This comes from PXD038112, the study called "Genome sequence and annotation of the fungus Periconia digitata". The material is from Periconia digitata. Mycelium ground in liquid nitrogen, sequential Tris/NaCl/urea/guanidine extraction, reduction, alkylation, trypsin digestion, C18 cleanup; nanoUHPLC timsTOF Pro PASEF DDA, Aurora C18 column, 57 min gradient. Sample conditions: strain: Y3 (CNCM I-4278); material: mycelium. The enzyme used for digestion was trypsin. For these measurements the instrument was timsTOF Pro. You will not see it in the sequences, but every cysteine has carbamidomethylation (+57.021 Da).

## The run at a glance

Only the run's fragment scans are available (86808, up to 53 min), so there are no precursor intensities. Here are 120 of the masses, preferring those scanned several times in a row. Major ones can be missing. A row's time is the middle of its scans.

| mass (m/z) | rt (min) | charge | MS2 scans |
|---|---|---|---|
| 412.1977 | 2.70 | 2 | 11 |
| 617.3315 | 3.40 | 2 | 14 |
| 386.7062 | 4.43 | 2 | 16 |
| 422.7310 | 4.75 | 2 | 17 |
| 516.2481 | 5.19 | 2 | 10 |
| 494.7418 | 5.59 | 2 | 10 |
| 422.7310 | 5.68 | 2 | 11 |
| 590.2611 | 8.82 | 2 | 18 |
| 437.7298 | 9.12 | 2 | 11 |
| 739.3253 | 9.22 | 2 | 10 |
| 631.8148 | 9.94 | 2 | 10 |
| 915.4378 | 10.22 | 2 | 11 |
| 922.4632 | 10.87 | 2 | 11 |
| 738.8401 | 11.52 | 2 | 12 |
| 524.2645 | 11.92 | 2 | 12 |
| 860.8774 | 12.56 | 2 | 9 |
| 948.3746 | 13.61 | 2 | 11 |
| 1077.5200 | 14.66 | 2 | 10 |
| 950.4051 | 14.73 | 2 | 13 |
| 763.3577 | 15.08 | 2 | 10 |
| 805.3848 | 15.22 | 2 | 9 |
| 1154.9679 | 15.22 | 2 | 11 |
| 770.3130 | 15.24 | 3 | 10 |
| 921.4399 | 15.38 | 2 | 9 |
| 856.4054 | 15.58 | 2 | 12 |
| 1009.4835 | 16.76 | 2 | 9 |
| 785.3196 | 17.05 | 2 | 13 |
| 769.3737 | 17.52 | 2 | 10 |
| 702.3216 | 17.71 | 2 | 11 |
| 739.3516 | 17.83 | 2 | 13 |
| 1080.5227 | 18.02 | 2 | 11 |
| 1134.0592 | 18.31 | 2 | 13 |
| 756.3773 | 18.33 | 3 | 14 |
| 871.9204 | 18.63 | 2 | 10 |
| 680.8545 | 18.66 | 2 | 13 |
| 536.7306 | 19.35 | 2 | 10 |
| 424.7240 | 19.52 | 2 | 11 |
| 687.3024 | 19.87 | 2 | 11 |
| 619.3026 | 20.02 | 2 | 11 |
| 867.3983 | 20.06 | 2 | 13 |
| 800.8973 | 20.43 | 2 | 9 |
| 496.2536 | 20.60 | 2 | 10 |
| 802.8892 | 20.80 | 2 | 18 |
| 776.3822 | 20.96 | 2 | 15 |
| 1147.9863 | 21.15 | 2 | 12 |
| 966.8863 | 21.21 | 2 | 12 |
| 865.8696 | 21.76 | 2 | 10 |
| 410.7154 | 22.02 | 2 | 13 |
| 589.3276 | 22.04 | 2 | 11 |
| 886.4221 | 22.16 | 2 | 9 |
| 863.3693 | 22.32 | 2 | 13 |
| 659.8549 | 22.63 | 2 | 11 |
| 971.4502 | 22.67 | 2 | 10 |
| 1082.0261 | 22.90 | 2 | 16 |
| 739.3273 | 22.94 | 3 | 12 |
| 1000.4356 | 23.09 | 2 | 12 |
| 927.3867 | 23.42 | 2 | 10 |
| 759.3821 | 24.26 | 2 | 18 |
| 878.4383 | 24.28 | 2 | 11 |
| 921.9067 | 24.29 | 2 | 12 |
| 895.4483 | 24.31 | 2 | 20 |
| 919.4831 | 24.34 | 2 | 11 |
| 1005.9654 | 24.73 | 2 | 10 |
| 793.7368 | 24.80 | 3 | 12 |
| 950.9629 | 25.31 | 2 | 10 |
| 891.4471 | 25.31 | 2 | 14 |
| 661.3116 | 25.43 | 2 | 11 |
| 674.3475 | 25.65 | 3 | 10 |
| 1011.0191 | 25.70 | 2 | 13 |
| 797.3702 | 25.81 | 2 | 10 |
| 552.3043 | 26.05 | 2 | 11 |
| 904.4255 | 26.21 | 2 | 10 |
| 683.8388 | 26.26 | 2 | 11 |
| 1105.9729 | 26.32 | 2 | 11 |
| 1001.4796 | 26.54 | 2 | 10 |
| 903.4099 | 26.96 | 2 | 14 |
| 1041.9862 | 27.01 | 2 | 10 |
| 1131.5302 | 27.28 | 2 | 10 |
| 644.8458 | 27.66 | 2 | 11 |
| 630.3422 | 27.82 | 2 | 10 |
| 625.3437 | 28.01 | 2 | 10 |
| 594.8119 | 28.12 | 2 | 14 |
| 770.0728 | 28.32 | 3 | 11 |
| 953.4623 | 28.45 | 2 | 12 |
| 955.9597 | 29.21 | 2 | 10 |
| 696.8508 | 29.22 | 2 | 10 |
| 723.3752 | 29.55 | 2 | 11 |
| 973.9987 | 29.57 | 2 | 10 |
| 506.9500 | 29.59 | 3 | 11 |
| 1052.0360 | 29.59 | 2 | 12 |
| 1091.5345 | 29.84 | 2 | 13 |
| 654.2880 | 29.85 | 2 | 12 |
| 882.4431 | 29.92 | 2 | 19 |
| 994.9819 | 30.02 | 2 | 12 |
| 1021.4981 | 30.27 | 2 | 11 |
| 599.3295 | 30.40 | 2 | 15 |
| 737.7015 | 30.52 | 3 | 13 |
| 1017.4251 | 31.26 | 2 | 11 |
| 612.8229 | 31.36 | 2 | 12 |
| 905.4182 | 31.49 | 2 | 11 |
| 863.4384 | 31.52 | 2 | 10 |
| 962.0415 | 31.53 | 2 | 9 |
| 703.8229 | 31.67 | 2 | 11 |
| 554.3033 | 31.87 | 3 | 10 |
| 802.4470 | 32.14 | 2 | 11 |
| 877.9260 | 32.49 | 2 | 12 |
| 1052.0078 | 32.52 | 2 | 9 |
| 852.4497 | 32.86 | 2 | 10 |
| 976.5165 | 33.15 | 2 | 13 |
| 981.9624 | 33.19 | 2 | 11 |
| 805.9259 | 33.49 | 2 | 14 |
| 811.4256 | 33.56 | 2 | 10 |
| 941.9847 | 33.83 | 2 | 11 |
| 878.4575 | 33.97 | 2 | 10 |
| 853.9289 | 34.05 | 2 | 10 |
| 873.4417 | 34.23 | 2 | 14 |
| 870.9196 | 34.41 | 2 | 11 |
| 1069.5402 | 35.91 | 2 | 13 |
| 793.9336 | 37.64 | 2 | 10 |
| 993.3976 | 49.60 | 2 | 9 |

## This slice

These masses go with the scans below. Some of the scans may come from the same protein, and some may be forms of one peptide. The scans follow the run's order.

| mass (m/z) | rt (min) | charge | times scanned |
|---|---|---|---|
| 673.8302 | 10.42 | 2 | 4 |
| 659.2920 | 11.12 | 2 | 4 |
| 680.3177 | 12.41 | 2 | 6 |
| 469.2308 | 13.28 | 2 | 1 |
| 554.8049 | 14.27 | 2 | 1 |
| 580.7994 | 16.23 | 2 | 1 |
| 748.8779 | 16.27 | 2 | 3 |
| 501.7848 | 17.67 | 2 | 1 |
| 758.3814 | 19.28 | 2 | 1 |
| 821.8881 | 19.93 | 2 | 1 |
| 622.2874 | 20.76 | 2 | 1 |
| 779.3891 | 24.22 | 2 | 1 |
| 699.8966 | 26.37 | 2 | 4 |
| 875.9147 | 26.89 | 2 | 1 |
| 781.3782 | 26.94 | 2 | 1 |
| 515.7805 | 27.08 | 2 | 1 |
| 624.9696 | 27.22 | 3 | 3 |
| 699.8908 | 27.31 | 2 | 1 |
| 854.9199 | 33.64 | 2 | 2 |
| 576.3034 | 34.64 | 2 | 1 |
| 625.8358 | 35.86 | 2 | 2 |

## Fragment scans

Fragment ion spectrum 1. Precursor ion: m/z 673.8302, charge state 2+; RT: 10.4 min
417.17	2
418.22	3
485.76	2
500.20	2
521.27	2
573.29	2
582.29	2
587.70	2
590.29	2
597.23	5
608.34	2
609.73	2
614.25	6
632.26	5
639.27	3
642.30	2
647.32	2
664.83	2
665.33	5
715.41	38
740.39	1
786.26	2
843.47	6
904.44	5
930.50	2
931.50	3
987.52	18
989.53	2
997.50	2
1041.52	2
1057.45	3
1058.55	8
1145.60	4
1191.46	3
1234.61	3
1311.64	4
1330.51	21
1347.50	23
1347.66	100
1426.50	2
Annotated peaks: 715.41 y7; 843.47 y8; 930.50 y9; 987.52 y10; 1058.55 y11; 1145.60 y12; 573.29 y12^2; 417.17 b5; 632.26 b7; 485.76 y10-NH3^2; 1041.52 y11-NH3; 521.27 y11-NH3^2; 614.25 b7-H2O; 664.83 precursor-H2O^2; 665.33 precursor-NH3^2
Rank 1: NSSAGSQPSIATAR
Estimated probability: 90%
Runners-up: -
Protein: CRAL-TRIO domain-containing protein (PDIGIT_LOCUS14380, A0A9W4UU41)

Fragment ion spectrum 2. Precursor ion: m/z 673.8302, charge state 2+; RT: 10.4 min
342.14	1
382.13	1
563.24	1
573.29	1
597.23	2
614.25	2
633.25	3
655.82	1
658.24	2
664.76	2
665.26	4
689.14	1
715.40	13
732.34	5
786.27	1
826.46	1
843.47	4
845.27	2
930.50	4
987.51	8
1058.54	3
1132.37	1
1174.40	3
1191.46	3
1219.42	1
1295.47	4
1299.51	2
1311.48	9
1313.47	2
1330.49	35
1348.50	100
Same precursor as scan 1 and at about the same time. Recurring here: that scan's y7, y8, y9, y10, y11 and y12^2.
Annotated peaks: 715.40 y7; 843.47 y8; 930.50 y9; 987.51 y10; 1058.54 y11; 573.29 y12^2; 826.46 y8-NH3; 342.14 b4-H2O; 614.25 b7-H2O
Rank 1: NSSAGSQPSIATAR
Estimated probability: 90%
Runners-up: -
Protein: CRAL-TRIO domain-containing protein (PDIGIT_LOCUS14380, A0A9W4UU41)

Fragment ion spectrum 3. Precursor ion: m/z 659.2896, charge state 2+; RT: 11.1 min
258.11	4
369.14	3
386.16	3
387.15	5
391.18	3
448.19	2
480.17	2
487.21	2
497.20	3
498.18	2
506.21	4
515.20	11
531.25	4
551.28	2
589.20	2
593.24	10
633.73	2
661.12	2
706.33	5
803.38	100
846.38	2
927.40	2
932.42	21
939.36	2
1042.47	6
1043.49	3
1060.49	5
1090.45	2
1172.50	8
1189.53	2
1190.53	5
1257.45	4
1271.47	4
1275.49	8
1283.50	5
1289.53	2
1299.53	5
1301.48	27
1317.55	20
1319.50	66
Annotated peaks: 391.18 y3; 506.21 y4; 593.24 y5; 706.33 y6; 803.38 y7; 932.42 y8; 1060.49 y9; 1189.53 y10; 258.11 b3; 386.16 b4; 515.20 b5; 927.40 b9; 1042.47 y9-H2O; 1172.50 y10-NH3; 369.14 b4-NH3; 497.20 b5-H2O; 498.18 b5-NH3; 487.21 a5; 387.15 int. EQE
Rank 1: GAEQEPLSDSER
Estimated probability: 99%
Runners-up: -
Protein: CRAL-TRIO domain-containing protein (PDIGIT_LOCUS14380, A0A9W4UU41)

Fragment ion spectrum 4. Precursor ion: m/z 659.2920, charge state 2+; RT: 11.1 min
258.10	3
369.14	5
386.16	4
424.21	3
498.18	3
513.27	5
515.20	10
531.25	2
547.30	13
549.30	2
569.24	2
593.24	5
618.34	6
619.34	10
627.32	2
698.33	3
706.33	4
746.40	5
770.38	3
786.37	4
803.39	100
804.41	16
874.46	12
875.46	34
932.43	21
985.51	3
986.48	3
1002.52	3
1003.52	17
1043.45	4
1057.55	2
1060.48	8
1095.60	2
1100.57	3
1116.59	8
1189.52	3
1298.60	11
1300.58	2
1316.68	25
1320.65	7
Same precursor as scan 3 and at about the same time. Recurring here: scan 3's b4, b5, y5, y6, y7, y8, y9 and y10.
Annotated peaks: 593.24 y5; 706.33 y6; 803.39 y7; 932.43 y8; 1060.48 y9; 1189.52 y10; 258.10 b3; 386.16 b4; 515.20 b5; 1043.45 y9-NH3; 369.14 b4-NH3; 498.18 b5-NH3
Rank 1: GAEQEPLSDSER
Estimated probability: 99%
Runners-up: -
Protein: CRAL-TRIO domain-containing protein (PDIGIT_LOCUS14380, A0A9W4UU41)

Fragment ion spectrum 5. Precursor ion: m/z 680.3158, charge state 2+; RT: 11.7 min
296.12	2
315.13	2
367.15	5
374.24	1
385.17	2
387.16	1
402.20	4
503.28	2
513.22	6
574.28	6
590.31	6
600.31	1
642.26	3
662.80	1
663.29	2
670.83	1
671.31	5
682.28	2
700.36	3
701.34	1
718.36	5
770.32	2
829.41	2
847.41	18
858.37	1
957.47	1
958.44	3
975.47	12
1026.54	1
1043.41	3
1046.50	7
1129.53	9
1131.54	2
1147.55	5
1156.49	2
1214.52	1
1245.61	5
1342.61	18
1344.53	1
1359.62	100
Annotated peaks: 374.24 y4; 503.28 y5; 590.31 y6; 718.36 y7; 847.41 y8; 975.47 y9; 1046.50 y10; 1147.55 y11; 574.28 y11^2; 385.17 b4; 513.22 b5; 642.26 b6; 770.32 b7; 1043.41 b10; 1156.49 b11; 700.36 y7-H2O; 701.34 y7-NH3; 829.41 y8-H2O; 957.47 y9-H2O; 958.44 y9-NH3; 1129.53 y11-H2O; 296.12 b3-H2O; 367.15 b4-H2O; 671.31 precursor-H2O^2; 1359.62 precursor
Rank 1: DPTAQEQSEGLGK
Estimated probability: 99%
Runners-up: -
Protein: ER membrane protein complex subunit 1 (PDIGIT_LOCUS14201, A0A9W4XRJ9)

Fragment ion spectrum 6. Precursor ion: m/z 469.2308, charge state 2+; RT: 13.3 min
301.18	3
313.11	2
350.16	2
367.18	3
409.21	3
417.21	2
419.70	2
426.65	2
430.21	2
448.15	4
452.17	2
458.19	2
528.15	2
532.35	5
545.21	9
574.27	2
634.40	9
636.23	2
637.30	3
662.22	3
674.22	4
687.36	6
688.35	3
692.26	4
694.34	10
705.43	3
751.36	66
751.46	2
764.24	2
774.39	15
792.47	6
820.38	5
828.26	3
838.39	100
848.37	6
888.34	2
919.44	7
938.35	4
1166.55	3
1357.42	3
Annotated peaks: 409.21 y3; 694.34 y6; 751.36 y7; 838.39 y8; 419.70 y8^2; 820.38 y8-H2O
Rank 1: VSGGEVDFK
Estimated probability: 80%
Runners-up: -
Protein: CRAL-TRIO domain-containing protein (PDIGIT_LOCUS14380, A0A9W4UU41), if the peptide is right

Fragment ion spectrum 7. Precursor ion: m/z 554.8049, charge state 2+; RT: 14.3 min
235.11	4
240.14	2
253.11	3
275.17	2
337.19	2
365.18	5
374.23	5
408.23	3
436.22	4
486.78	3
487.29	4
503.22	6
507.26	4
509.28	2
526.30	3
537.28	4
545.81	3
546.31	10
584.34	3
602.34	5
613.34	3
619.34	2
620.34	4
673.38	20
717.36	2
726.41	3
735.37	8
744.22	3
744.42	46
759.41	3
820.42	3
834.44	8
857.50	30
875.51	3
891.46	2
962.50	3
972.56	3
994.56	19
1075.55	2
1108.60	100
Annotated peaks: 275.17 y3; 374.23 y4; 602.34 y6; 673.38 y7; 337.19 y7^2; 744.42 y8; 857.50 y9; 994.56 y10; 526.30 y11^2; 365.18 b4; 436.22 b5; 507.26 b6; 620.34 b7; 735.37 b8; 834.44 b9; 891.46 b10; 962.50 b11; 584.34 y6-H2O; 726.41 y8-H2O; 717.36 b8-H2O; 408.23 a5; 545.81 precursor-H2O^2; 1108.60 precursor
Rank 1: GGHLAALDVGAK
Estimated probability: 99%
Runners-up: -
Protein: ER membrane protein complex subunit 1 (PDIGIT_LOCUS14201, A0A9W4XRJ9)

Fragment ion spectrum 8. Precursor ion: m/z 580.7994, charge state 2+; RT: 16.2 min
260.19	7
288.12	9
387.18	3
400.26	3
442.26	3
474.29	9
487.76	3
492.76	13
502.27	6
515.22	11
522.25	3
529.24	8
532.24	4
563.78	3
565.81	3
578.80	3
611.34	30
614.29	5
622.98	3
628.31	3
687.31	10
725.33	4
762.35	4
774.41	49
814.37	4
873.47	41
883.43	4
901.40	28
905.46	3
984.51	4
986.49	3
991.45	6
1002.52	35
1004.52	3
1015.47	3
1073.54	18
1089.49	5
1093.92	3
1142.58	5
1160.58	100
Annotated peaks: 260.19 y2; 474.29 y4; 611.34 y5; 774.41 y6; 873.47 y7; 1002.52 y8; 288.12 b3; 387.18 b4; 901.40 b8; 984.51 y8-H2O; 492.76 y8-H2O^2; 532.24 b5-H2O; 1160.58 precursor; 515.22 int. YHVD; 529.24 int. EVYH
Rank 1: SAEVYHVDLK
Estimated probability: 99%
Runners-up: -
Protein: ER membrane protein complex subunit 1 (PDIGIT_LOCUS14201, A0A9W4XRJ9)

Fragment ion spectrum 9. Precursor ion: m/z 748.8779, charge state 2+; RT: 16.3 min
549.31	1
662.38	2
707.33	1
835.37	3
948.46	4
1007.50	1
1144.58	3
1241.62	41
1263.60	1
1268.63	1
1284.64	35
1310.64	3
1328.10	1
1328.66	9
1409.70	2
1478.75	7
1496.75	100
Annotated peaks: 835.37 y7; 948.46 y8; 1144.58 y10; 1241.62 y11; 1328.66 y12; 549.31 b6; 662.38 b7; 1007.50 b10; 1263.60 b12; 1310.64 y12-H2O; 1496.75 precursor
Rank 1: PASPPVLTEDQQSK
Estimated probability: 99%
Runners-up: -
Protein: CRAL-TRIO domain-containing protein (PDIGIT_LOCUS14380, A0A9W4UU41)

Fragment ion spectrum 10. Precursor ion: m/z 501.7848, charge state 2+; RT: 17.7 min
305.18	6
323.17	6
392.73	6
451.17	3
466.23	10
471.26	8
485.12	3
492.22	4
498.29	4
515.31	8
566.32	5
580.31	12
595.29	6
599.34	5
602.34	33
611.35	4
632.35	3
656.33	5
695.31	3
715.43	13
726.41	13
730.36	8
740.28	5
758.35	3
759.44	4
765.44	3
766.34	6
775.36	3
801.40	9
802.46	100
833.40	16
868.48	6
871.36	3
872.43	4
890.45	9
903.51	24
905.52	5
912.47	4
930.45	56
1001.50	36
Annotated peaks: 305.18 y3; 515.31 y5; 602.34 y6; 715.43 y7; 802.46 y8; 903.51 y9; 498.29 y5-NH3; 392.73 y8-H2O^2
Rank 1: VTSLSPITGK
Estimated probability: 90%
Runners-up: -
Protein: ER membrane protein complex subunit 1 (PDIGIT_LOCUS14201, A0A9W4XRJ9)

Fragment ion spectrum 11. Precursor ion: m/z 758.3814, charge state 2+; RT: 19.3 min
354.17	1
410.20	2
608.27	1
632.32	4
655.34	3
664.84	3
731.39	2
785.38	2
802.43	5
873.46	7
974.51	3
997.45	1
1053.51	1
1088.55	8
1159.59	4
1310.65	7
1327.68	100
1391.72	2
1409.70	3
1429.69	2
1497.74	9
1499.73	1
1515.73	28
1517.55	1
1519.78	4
Annotated peaks: 632.32 y6; 731.39 y7; 802.43 y8; 873.46 y9; 974.51 y10; 1088.55 y11; 1159.59 y12; 1327.68 y14; 1310.65 y14-NH3; 655.34 y14-H2O^2; 410.20 b5-H2O
Rank 1: STPAANTAAVDADLAK
Estimated probability: 99%
Runners-up: -
Protein: CRAL-TRIO domain-containing protein (PDIGIT_LOCUS14380, A0A9W4UU41)

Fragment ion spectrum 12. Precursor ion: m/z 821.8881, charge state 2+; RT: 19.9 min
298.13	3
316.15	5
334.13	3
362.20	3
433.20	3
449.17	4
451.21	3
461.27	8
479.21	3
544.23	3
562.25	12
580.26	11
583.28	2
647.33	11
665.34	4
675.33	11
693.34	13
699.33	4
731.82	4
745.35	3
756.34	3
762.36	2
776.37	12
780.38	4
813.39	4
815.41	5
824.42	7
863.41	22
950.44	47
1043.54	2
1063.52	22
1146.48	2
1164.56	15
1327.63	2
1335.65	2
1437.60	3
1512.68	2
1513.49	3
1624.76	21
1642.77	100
Annotated peaks: 362.20 y3; 461.27 y4; 647.33 y6; 776.37 y7; 863.41 y8; 950.44 y9; 1063.52 y10; 1164.56 y11; 1327.63 y12; 316.15 b3; 479.21 b4; 580.26 b5; 693.34 b6; 780.38 b7; 699.33 y13-NH3^2; 1512.68 y14-NH3; 756.34 y14-H2O^2; 562.25 b5-H2O; 675.33 b6-H2O; 762.36 b7-H2O; 813.39 precursor-NH3^2; 1642.77 precursor
Rank 1: IDSYTLSSEGEVQSK
Estimated probability: 99%
Runners-up: -
Protein: ER membrane protein complex subunit 1 (PDIGIT_LOCUS14201, A0A9W4XRJ9)

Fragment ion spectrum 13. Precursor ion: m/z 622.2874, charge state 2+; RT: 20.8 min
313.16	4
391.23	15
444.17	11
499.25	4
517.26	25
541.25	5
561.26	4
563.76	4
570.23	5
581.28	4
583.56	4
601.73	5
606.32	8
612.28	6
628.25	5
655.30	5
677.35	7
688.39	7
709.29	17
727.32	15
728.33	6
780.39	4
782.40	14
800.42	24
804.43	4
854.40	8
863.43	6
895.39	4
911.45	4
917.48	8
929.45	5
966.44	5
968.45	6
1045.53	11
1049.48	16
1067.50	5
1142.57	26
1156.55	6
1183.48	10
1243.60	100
Annotated peaks: 517.26 y6; 929.45 y10; 444.17 b4; 628.25 b6; 727.32 b7; 966.44 b10; 1067.50 b11; 499.25 y6-H2O; 782.40 y9-H2O; 1049.48 b11-H2O
Rank 1: DAQEPSVPAATAS
Estimated probability: 99%
Runners-up: -
Protein: CRAL-TRIO domain-containing protein (PDIGIT_LOCUS14380, A0A9W4UU41)

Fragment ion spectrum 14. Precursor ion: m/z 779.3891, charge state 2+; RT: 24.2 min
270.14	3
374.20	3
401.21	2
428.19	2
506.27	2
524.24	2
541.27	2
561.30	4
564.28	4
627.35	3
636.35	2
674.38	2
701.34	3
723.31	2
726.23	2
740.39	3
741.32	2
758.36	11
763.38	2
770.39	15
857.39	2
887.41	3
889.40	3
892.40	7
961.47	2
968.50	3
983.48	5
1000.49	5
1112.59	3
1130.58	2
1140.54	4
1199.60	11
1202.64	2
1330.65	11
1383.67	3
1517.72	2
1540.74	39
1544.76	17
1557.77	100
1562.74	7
Annotated peaks: 564.28 y4; 701.34 y5; 758.36 y6; 1112.59 y9; 1330.65 y11; 1383.67 b12; 1140.54 b10-NH3; 770.39 precursor-H2O^2
Rank 1: QVMSILQGHYPER
Estimated probability: 99%
Runners-up: -
Protein: CRAL-TRIO domain-containing protein (PDIGIT_LOCUS14380, A0A9W4UU41)

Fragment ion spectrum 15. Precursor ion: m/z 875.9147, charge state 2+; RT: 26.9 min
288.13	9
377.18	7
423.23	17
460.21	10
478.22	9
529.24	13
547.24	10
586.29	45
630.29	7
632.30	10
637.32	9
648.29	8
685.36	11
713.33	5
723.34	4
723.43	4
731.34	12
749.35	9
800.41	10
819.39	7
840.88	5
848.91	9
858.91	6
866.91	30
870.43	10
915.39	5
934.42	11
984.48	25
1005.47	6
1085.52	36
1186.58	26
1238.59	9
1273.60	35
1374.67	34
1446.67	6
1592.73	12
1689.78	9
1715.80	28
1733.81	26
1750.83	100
Annotated peaks: 423.23 y3; 586.29 y4; 685.36 y5; 870.43 y7; 984.48 y8; 1085.52 y9; 1186.58 y10; 1273.60 y11; 637.32 y11^2; 1374.67 y12; 723.34 y13^2; 1592.73 y14; 377.18 b4; 478.22 b5; 288.13 b3-H2O; 460.21 b5-H2O; 547.24 b6-H2O; 648.29 b7-H2O; 749.35 b8-H2O; 934.42 b10-H2O; 866.91 precursor-H2O^2; 1750.83 precursor
Rank 1: GTFATSTTNANVYFTR
Estimated probability: 99%
Runners-up: -
Protein: ER membrane protein complex subunit 1 (PDIGIT_LOCUS14201, A0A9W4XRJ9)

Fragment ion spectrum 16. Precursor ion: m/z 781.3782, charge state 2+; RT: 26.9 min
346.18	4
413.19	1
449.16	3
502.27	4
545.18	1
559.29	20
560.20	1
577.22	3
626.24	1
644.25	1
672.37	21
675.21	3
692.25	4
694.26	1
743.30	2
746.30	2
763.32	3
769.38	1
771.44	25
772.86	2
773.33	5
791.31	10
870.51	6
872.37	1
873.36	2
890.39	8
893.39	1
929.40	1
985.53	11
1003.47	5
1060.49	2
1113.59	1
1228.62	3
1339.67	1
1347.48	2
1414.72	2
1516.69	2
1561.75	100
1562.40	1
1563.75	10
Annotated peaks: 346.18 y3; 502.27 y5; 559.29 y6; 672.37 y7; 771.44 y8; 870.51 y9; 985.53 y10; 1113.59 y11; 1228.62 y12; 449.16 b4; 577.22 b5; 692.25 b6; 791.31 b7; 890.39 b8; 1003.47 b9; 1060.49 b10; 1339.67 y13-H2O; 560.20 b5-NH3; 675.21 b6-NH3; 872.37 b8-H2O; 873.36 b8-NH3; 763.32 a7; 772.86 precursor-NH3^2; 1561.75 precursor
Rank 1: FGEDQDVVIGGVGNR
Estimated probability: 99%
Runners-up: -
Protein: ER membrane protein complex subunit 1 (PDIGIT_LOCUS14201, A0A9W4XRJ9)

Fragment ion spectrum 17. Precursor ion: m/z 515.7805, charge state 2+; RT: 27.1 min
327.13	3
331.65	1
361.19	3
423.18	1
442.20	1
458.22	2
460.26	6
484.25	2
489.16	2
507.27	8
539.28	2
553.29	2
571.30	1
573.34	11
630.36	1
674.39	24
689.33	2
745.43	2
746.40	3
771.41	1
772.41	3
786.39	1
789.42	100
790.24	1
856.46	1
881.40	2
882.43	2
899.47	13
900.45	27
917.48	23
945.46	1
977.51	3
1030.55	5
Annotated peaks: 361.19 y2; 460.26 y3; 573.34 y4; 674.39 y5; 789.42 y6; 917.48 y7; 458.22 b4; 571.30 b5; 856.46 b7; 771.41 y6-H2O; 772.41 y6-NH3; 899.47 y7-H2O; 900.45 y7-NH3; 553.29 b5-H2O; 507.27 precursor-NH3^2; 1030.55 precursor
Rank 1: LQDTLVWR
Estimated probability: 99%
Runners-up: -
Protein: CRAL-TRIO domain-containing protein (PDIGIT_LOCUS14380, A0A9W4UU41)

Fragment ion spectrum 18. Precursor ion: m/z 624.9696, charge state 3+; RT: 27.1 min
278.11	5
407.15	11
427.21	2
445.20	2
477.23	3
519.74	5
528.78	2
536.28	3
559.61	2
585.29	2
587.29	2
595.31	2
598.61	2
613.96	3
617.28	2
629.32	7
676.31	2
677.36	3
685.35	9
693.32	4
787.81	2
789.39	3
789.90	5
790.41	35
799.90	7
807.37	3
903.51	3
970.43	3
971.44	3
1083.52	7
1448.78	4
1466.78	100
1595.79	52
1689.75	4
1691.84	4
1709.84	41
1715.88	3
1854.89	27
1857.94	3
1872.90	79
Annotated peaks: 790.41 y7; 903.51 y8; 685.35 y12^2; 1466.78 y13; 1709.84 y15; 278.11 b2; 407.15 b3; 970.43 b8; 1083.52 b9; 1595.79 b14; 1448.78 y13-H2O; 789.90 y14-NH3^2; 1691.84 y15-H2O; 789.39 b14-H2O^2; 677.36 int. PLTDHI; 971.44 b8 iso1
Rank 1: YNEPLTDHIPSSQLMK
Estimated probability: 90%
Runners-up: -
Protein: CRAL-TRIO domain-containing protein (PDIGIT_LOCUS14380, A0A9W4UU41)

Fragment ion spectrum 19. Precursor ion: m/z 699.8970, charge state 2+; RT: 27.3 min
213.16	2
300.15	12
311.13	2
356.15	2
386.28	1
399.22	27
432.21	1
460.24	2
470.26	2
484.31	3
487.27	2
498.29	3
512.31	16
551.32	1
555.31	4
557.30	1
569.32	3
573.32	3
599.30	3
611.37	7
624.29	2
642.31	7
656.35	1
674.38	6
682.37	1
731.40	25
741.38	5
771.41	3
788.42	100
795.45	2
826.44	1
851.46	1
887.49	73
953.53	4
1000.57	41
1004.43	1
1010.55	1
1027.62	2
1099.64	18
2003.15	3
Annotated peaks: 573.32 y5; 674.38 y6; 731.40 y7; 788.42 y8; 887.49 y9; 1000.57 y10; 1099.64 y11; 300.15 b3; 399.22 b4; 512.31 b5; 611.37 b6; 484.31 a5; 213.16 int. IV
Rank 1: DAIVLVGGTQQAVK
Estimated probability: 90%
Runners-up: -
Protein: ER membrane protein complex subunit 1 (PDIGIT_LOCUS14201, A0A9W4XRJ9)

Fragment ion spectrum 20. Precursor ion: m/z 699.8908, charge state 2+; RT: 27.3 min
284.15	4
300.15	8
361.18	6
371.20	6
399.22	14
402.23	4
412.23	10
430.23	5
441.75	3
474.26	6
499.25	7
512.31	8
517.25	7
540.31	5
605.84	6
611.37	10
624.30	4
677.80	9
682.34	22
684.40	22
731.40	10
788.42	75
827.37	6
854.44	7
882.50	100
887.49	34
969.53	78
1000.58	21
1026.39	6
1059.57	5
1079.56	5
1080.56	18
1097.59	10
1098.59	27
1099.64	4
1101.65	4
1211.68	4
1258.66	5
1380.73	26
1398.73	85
Same precursor as scan 19 and at about the same time. Shared peaks include scan 19's b4, b5, b6, y7, y8, y9, y10 and y11.
Annotated peaks: 731.40 y7; 788.42 y8; 887.49 y9; 1000.58 y10; 1099.64 y11; 300.15 b3; 399.22 b4; 512.31 b5; 611.37 b6
Rank 1: DAIVLVGGTQQAVK
Estimated probability: 90%
Runners-up: -
Protein: ER membrane protein complex subunit 1 (PDIGIT_LOCUS14201, A0A9W4XRJ9)

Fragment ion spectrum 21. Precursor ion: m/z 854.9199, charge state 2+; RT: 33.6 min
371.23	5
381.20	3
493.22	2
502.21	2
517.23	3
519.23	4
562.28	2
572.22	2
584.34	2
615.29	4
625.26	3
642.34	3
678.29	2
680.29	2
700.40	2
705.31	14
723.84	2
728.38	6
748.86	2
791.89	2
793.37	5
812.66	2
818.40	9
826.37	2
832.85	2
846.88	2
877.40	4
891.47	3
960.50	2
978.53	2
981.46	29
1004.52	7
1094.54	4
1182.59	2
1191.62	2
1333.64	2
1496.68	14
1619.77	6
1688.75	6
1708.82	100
Annotated peaks: 519.23 y5; 705.31 y6; 818.40 y7; 981.46 y8; 1094.54 y9; 1496.68 y13; 615.29 b6; 728.38 b7; 1004.52 b9; 502.21 y5-NH3; 1708.82 precursor; 493.22 int. SEIY
Rank 1: LVGESEIYLWGGEEK
Estimated probability: 90%
Runners-up: -
Protein: CRAL-TRIO domain-containing protein (PDIGIT_LOCUS14380, A0A9W4UU41)

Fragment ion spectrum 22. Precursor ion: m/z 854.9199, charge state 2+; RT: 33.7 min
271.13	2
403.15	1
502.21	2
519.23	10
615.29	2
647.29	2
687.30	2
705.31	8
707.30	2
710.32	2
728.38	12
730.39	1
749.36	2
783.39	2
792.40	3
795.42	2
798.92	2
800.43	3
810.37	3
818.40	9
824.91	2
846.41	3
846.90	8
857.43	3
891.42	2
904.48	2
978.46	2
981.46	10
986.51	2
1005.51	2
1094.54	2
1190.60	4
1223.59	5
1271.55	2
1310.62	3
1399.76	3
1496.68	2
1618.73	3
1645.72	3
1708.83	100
The same precursor as scan 21 and at about the same time. The peaks in common include that scan's b6, b7, y5, y6, y7, y8, y9 and y13.
Annotated peaks: 519.23 y5; 705.31 y6; 818.40 y7; 981.46 y8; 1094.54 y9; 1223.59 y10; 1310.62 y11; 1496.68 y13; 615.29 b6; 728.38 b7; 1190.60 b10; 502.21 y5-NH3; 687.30 y6-H2O; 647.29 y11-NH3^2; 986.51 b9-H2O; 846.41 precursor-NH3^2; 1708.83 precursor
Rank 1: LVGESEIYLWGGEEK
Estimated probability: 99%
Runners-up: -
Protein: CRAL-TRIO domain-containing protein (PDIGIT_LOCUS14380, A0A9W4UU41)

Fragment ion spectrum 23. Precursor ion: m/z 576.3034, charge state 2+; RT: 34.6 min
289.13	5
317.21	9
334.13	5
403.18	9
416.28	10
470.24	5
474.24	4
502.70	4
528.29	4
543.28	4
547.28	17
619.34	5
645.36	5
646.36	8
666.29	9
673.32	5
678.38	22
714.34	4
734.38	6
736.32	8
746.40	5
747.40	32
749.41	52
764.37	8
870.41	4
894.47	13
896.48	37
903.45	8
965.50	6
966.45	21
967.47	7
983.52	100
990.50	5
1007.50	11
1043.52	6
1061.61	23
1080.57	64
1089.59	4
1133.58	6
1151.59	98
Annotated peaks: 317.21 y3; 416.28 y4; 678.38 y6; 749.41 y7; 896.48 y8; 983.52 y9; 1080.57 y10; 474.24 b5; 736.32 b7; 965.50 y9-H2O
Rank 1: APSFAFDVLGK
Estimated probability: 99%
Runners-up: -
Protein: ER membrane protein complex subunit 1 (PDIGIT_LOCUS14201, A0A9W4XRJ9)

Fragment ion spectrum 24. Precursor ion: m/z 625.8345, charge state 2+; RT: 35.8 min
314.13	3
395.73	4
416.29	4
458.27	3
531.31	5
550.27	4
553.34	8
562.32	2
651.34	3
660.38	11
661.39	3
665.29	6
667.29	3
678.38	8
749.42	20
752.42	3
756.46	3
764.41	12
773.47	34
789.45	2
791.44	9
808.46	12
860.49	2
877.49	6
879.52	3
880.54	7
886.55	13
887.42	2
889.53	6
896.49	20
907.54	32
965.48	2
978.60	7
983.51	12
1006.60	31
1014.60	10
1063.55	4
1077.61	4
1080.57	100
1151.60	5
Against scan 23, this peptide measures about 99.06 Da heavier. Shared peaks include scan 23's y6, y7, y8, y9 and y10.
Annotated peaks: 531.31 y5; 678.38 y6; 749.42 y7; 896.49 y8; 983.51 y9; 1080.57 y10; 1151.60 y11; 1063.55 y10-NH3; 665.29 int. PSFAFD
Rank 1: VAPSFAFDVLGK
Estimated probability: 99%
Runners-up: -
Protein: ER membrane protein complex subunit 1 (PDIGIT_LOCUS14201, A0A9W4XRJ9)

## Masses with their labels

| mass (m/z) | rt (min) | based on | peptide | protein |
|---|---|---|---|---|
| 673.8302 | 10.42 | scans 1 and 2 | NSSAGSQPSIATAR | CRAL-TRIO domain-containing protein (A0A9W4UU41) |
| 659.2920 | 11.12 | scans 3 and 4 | GAEQEPLSDSER | CRAL-TRIO domain-containing protein (A0A9W4UU41) |
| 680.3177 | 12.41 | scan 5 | DPTAQEQSEGLGK | ER membrane protein complex subunit 1 (A0A9W4XRJ9) |
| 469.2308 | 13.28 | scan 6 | VSGGEVDFK (uncertain) | CRAL-TRIO domain-containing protein (A0A9W4UU41), if the peptide is right |
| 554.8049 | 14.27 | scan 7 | GGHLAALDVGAK | ER membrane protein complex subunit 1 (A0A9W4XRJ9) |
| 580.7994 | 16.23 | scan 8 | SAEVYHVDLK | ER membrane protein complex subunit 1 (A0A9W4XRJ9) |
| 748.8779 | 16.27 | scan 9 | PASPPVLTEDQQSK | CRAL-TRIO domain-containing protein (A0A9W4UU41) |
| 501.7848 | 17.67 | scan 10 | VTSLSPITGK | ER membrane protein complex subunit 1 (A0A9W4XRJ9) |
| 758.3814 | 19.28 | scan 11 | STPAANTAAVDADLAK | CRAL-TRIO domain-containing protein (A0A9W4UU41) |
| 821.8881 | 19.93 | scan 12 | IDSYTLSSEGEVQSK | ER membrane protein complex subunit 1 (A0A9W4XRJ9) |
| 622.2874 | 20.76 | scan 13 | DAQEPSVPAATAS | CRAL-TRIO domain-containing protein (A0A9W4UU41) |
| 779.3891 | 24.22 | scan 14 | QVMSILQGHYPER | CRAL-TRIO domain-containing protein (A0A9W4UU41) |
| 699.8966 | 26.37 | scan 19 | DAIVLVGGTQQAVK | ER membrane protein complex subunit 1 (A0A9W4XRJ9) |
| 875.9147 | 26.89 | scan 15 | GTFATSTTNANVYFTR | ER membrane protein complex subunit 1 (A0A9W4XRJ9) |
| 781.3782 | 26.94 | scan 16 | FGEDQDVVIGGVGNR | ER membrane protein complex subunit 1 (A0A9W4XRJ9) |
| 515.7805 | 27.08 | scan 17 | LQDTLVWR | CRAL-TRIO domain-containing protein (A0A9W4UU41) |
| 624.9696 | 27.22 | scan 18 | YNEPLTDHIPSSQLMK | CRAL-TRIO domain-containing protein (A0A9W4UU41) |
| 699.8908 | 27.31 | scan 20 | DAIVLVGGTQQAVK | ER membrane protein complex subunit 1 (A0A9W4XRJ9) |
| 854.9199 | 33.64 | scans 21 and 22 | LVGESEIYLWGGEEK | CRAL-TRIO domain-containing protein (A0A9W4UU41) |
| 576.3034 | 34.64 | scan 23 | APSFAFDVLGK | ER membrane protein complex subunit 1 (A0A9W4XRJ9) |
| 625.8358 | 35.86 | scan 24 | VAPSFAFDVLGK | ER membrane protein complex subunit 1 (A0A9W4XRJ9) |

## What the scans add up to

- Scans 1, 2, 3, 4, 9, 11, 13, 14, 17, 18, 21 and 22: 9 peptides of CRAL-TRIO domain-containing protein (PDIGIT_LOCUS14380, A0A9W4UU41). These scans cover residues 16-29, 50-61, 87-94, 174-200, 234-249, 289-303, 325-340 and 349-361 of its 361 residues. Scan 6 may belong here too.
- Scans 5, 7, 8, 10, 12, 15, 16, 19, 20, 23 and 24: 10 peptides of ER membrane protein complex subunit 1 (PDIGIT_LOCUS14201, A0A9W4XRJ9). These scans cover residues 91-105, 146-159, 208-217, 219-233, 307-316, 333-348, 517-528, 827-839 and 889-900 of its 936 residues.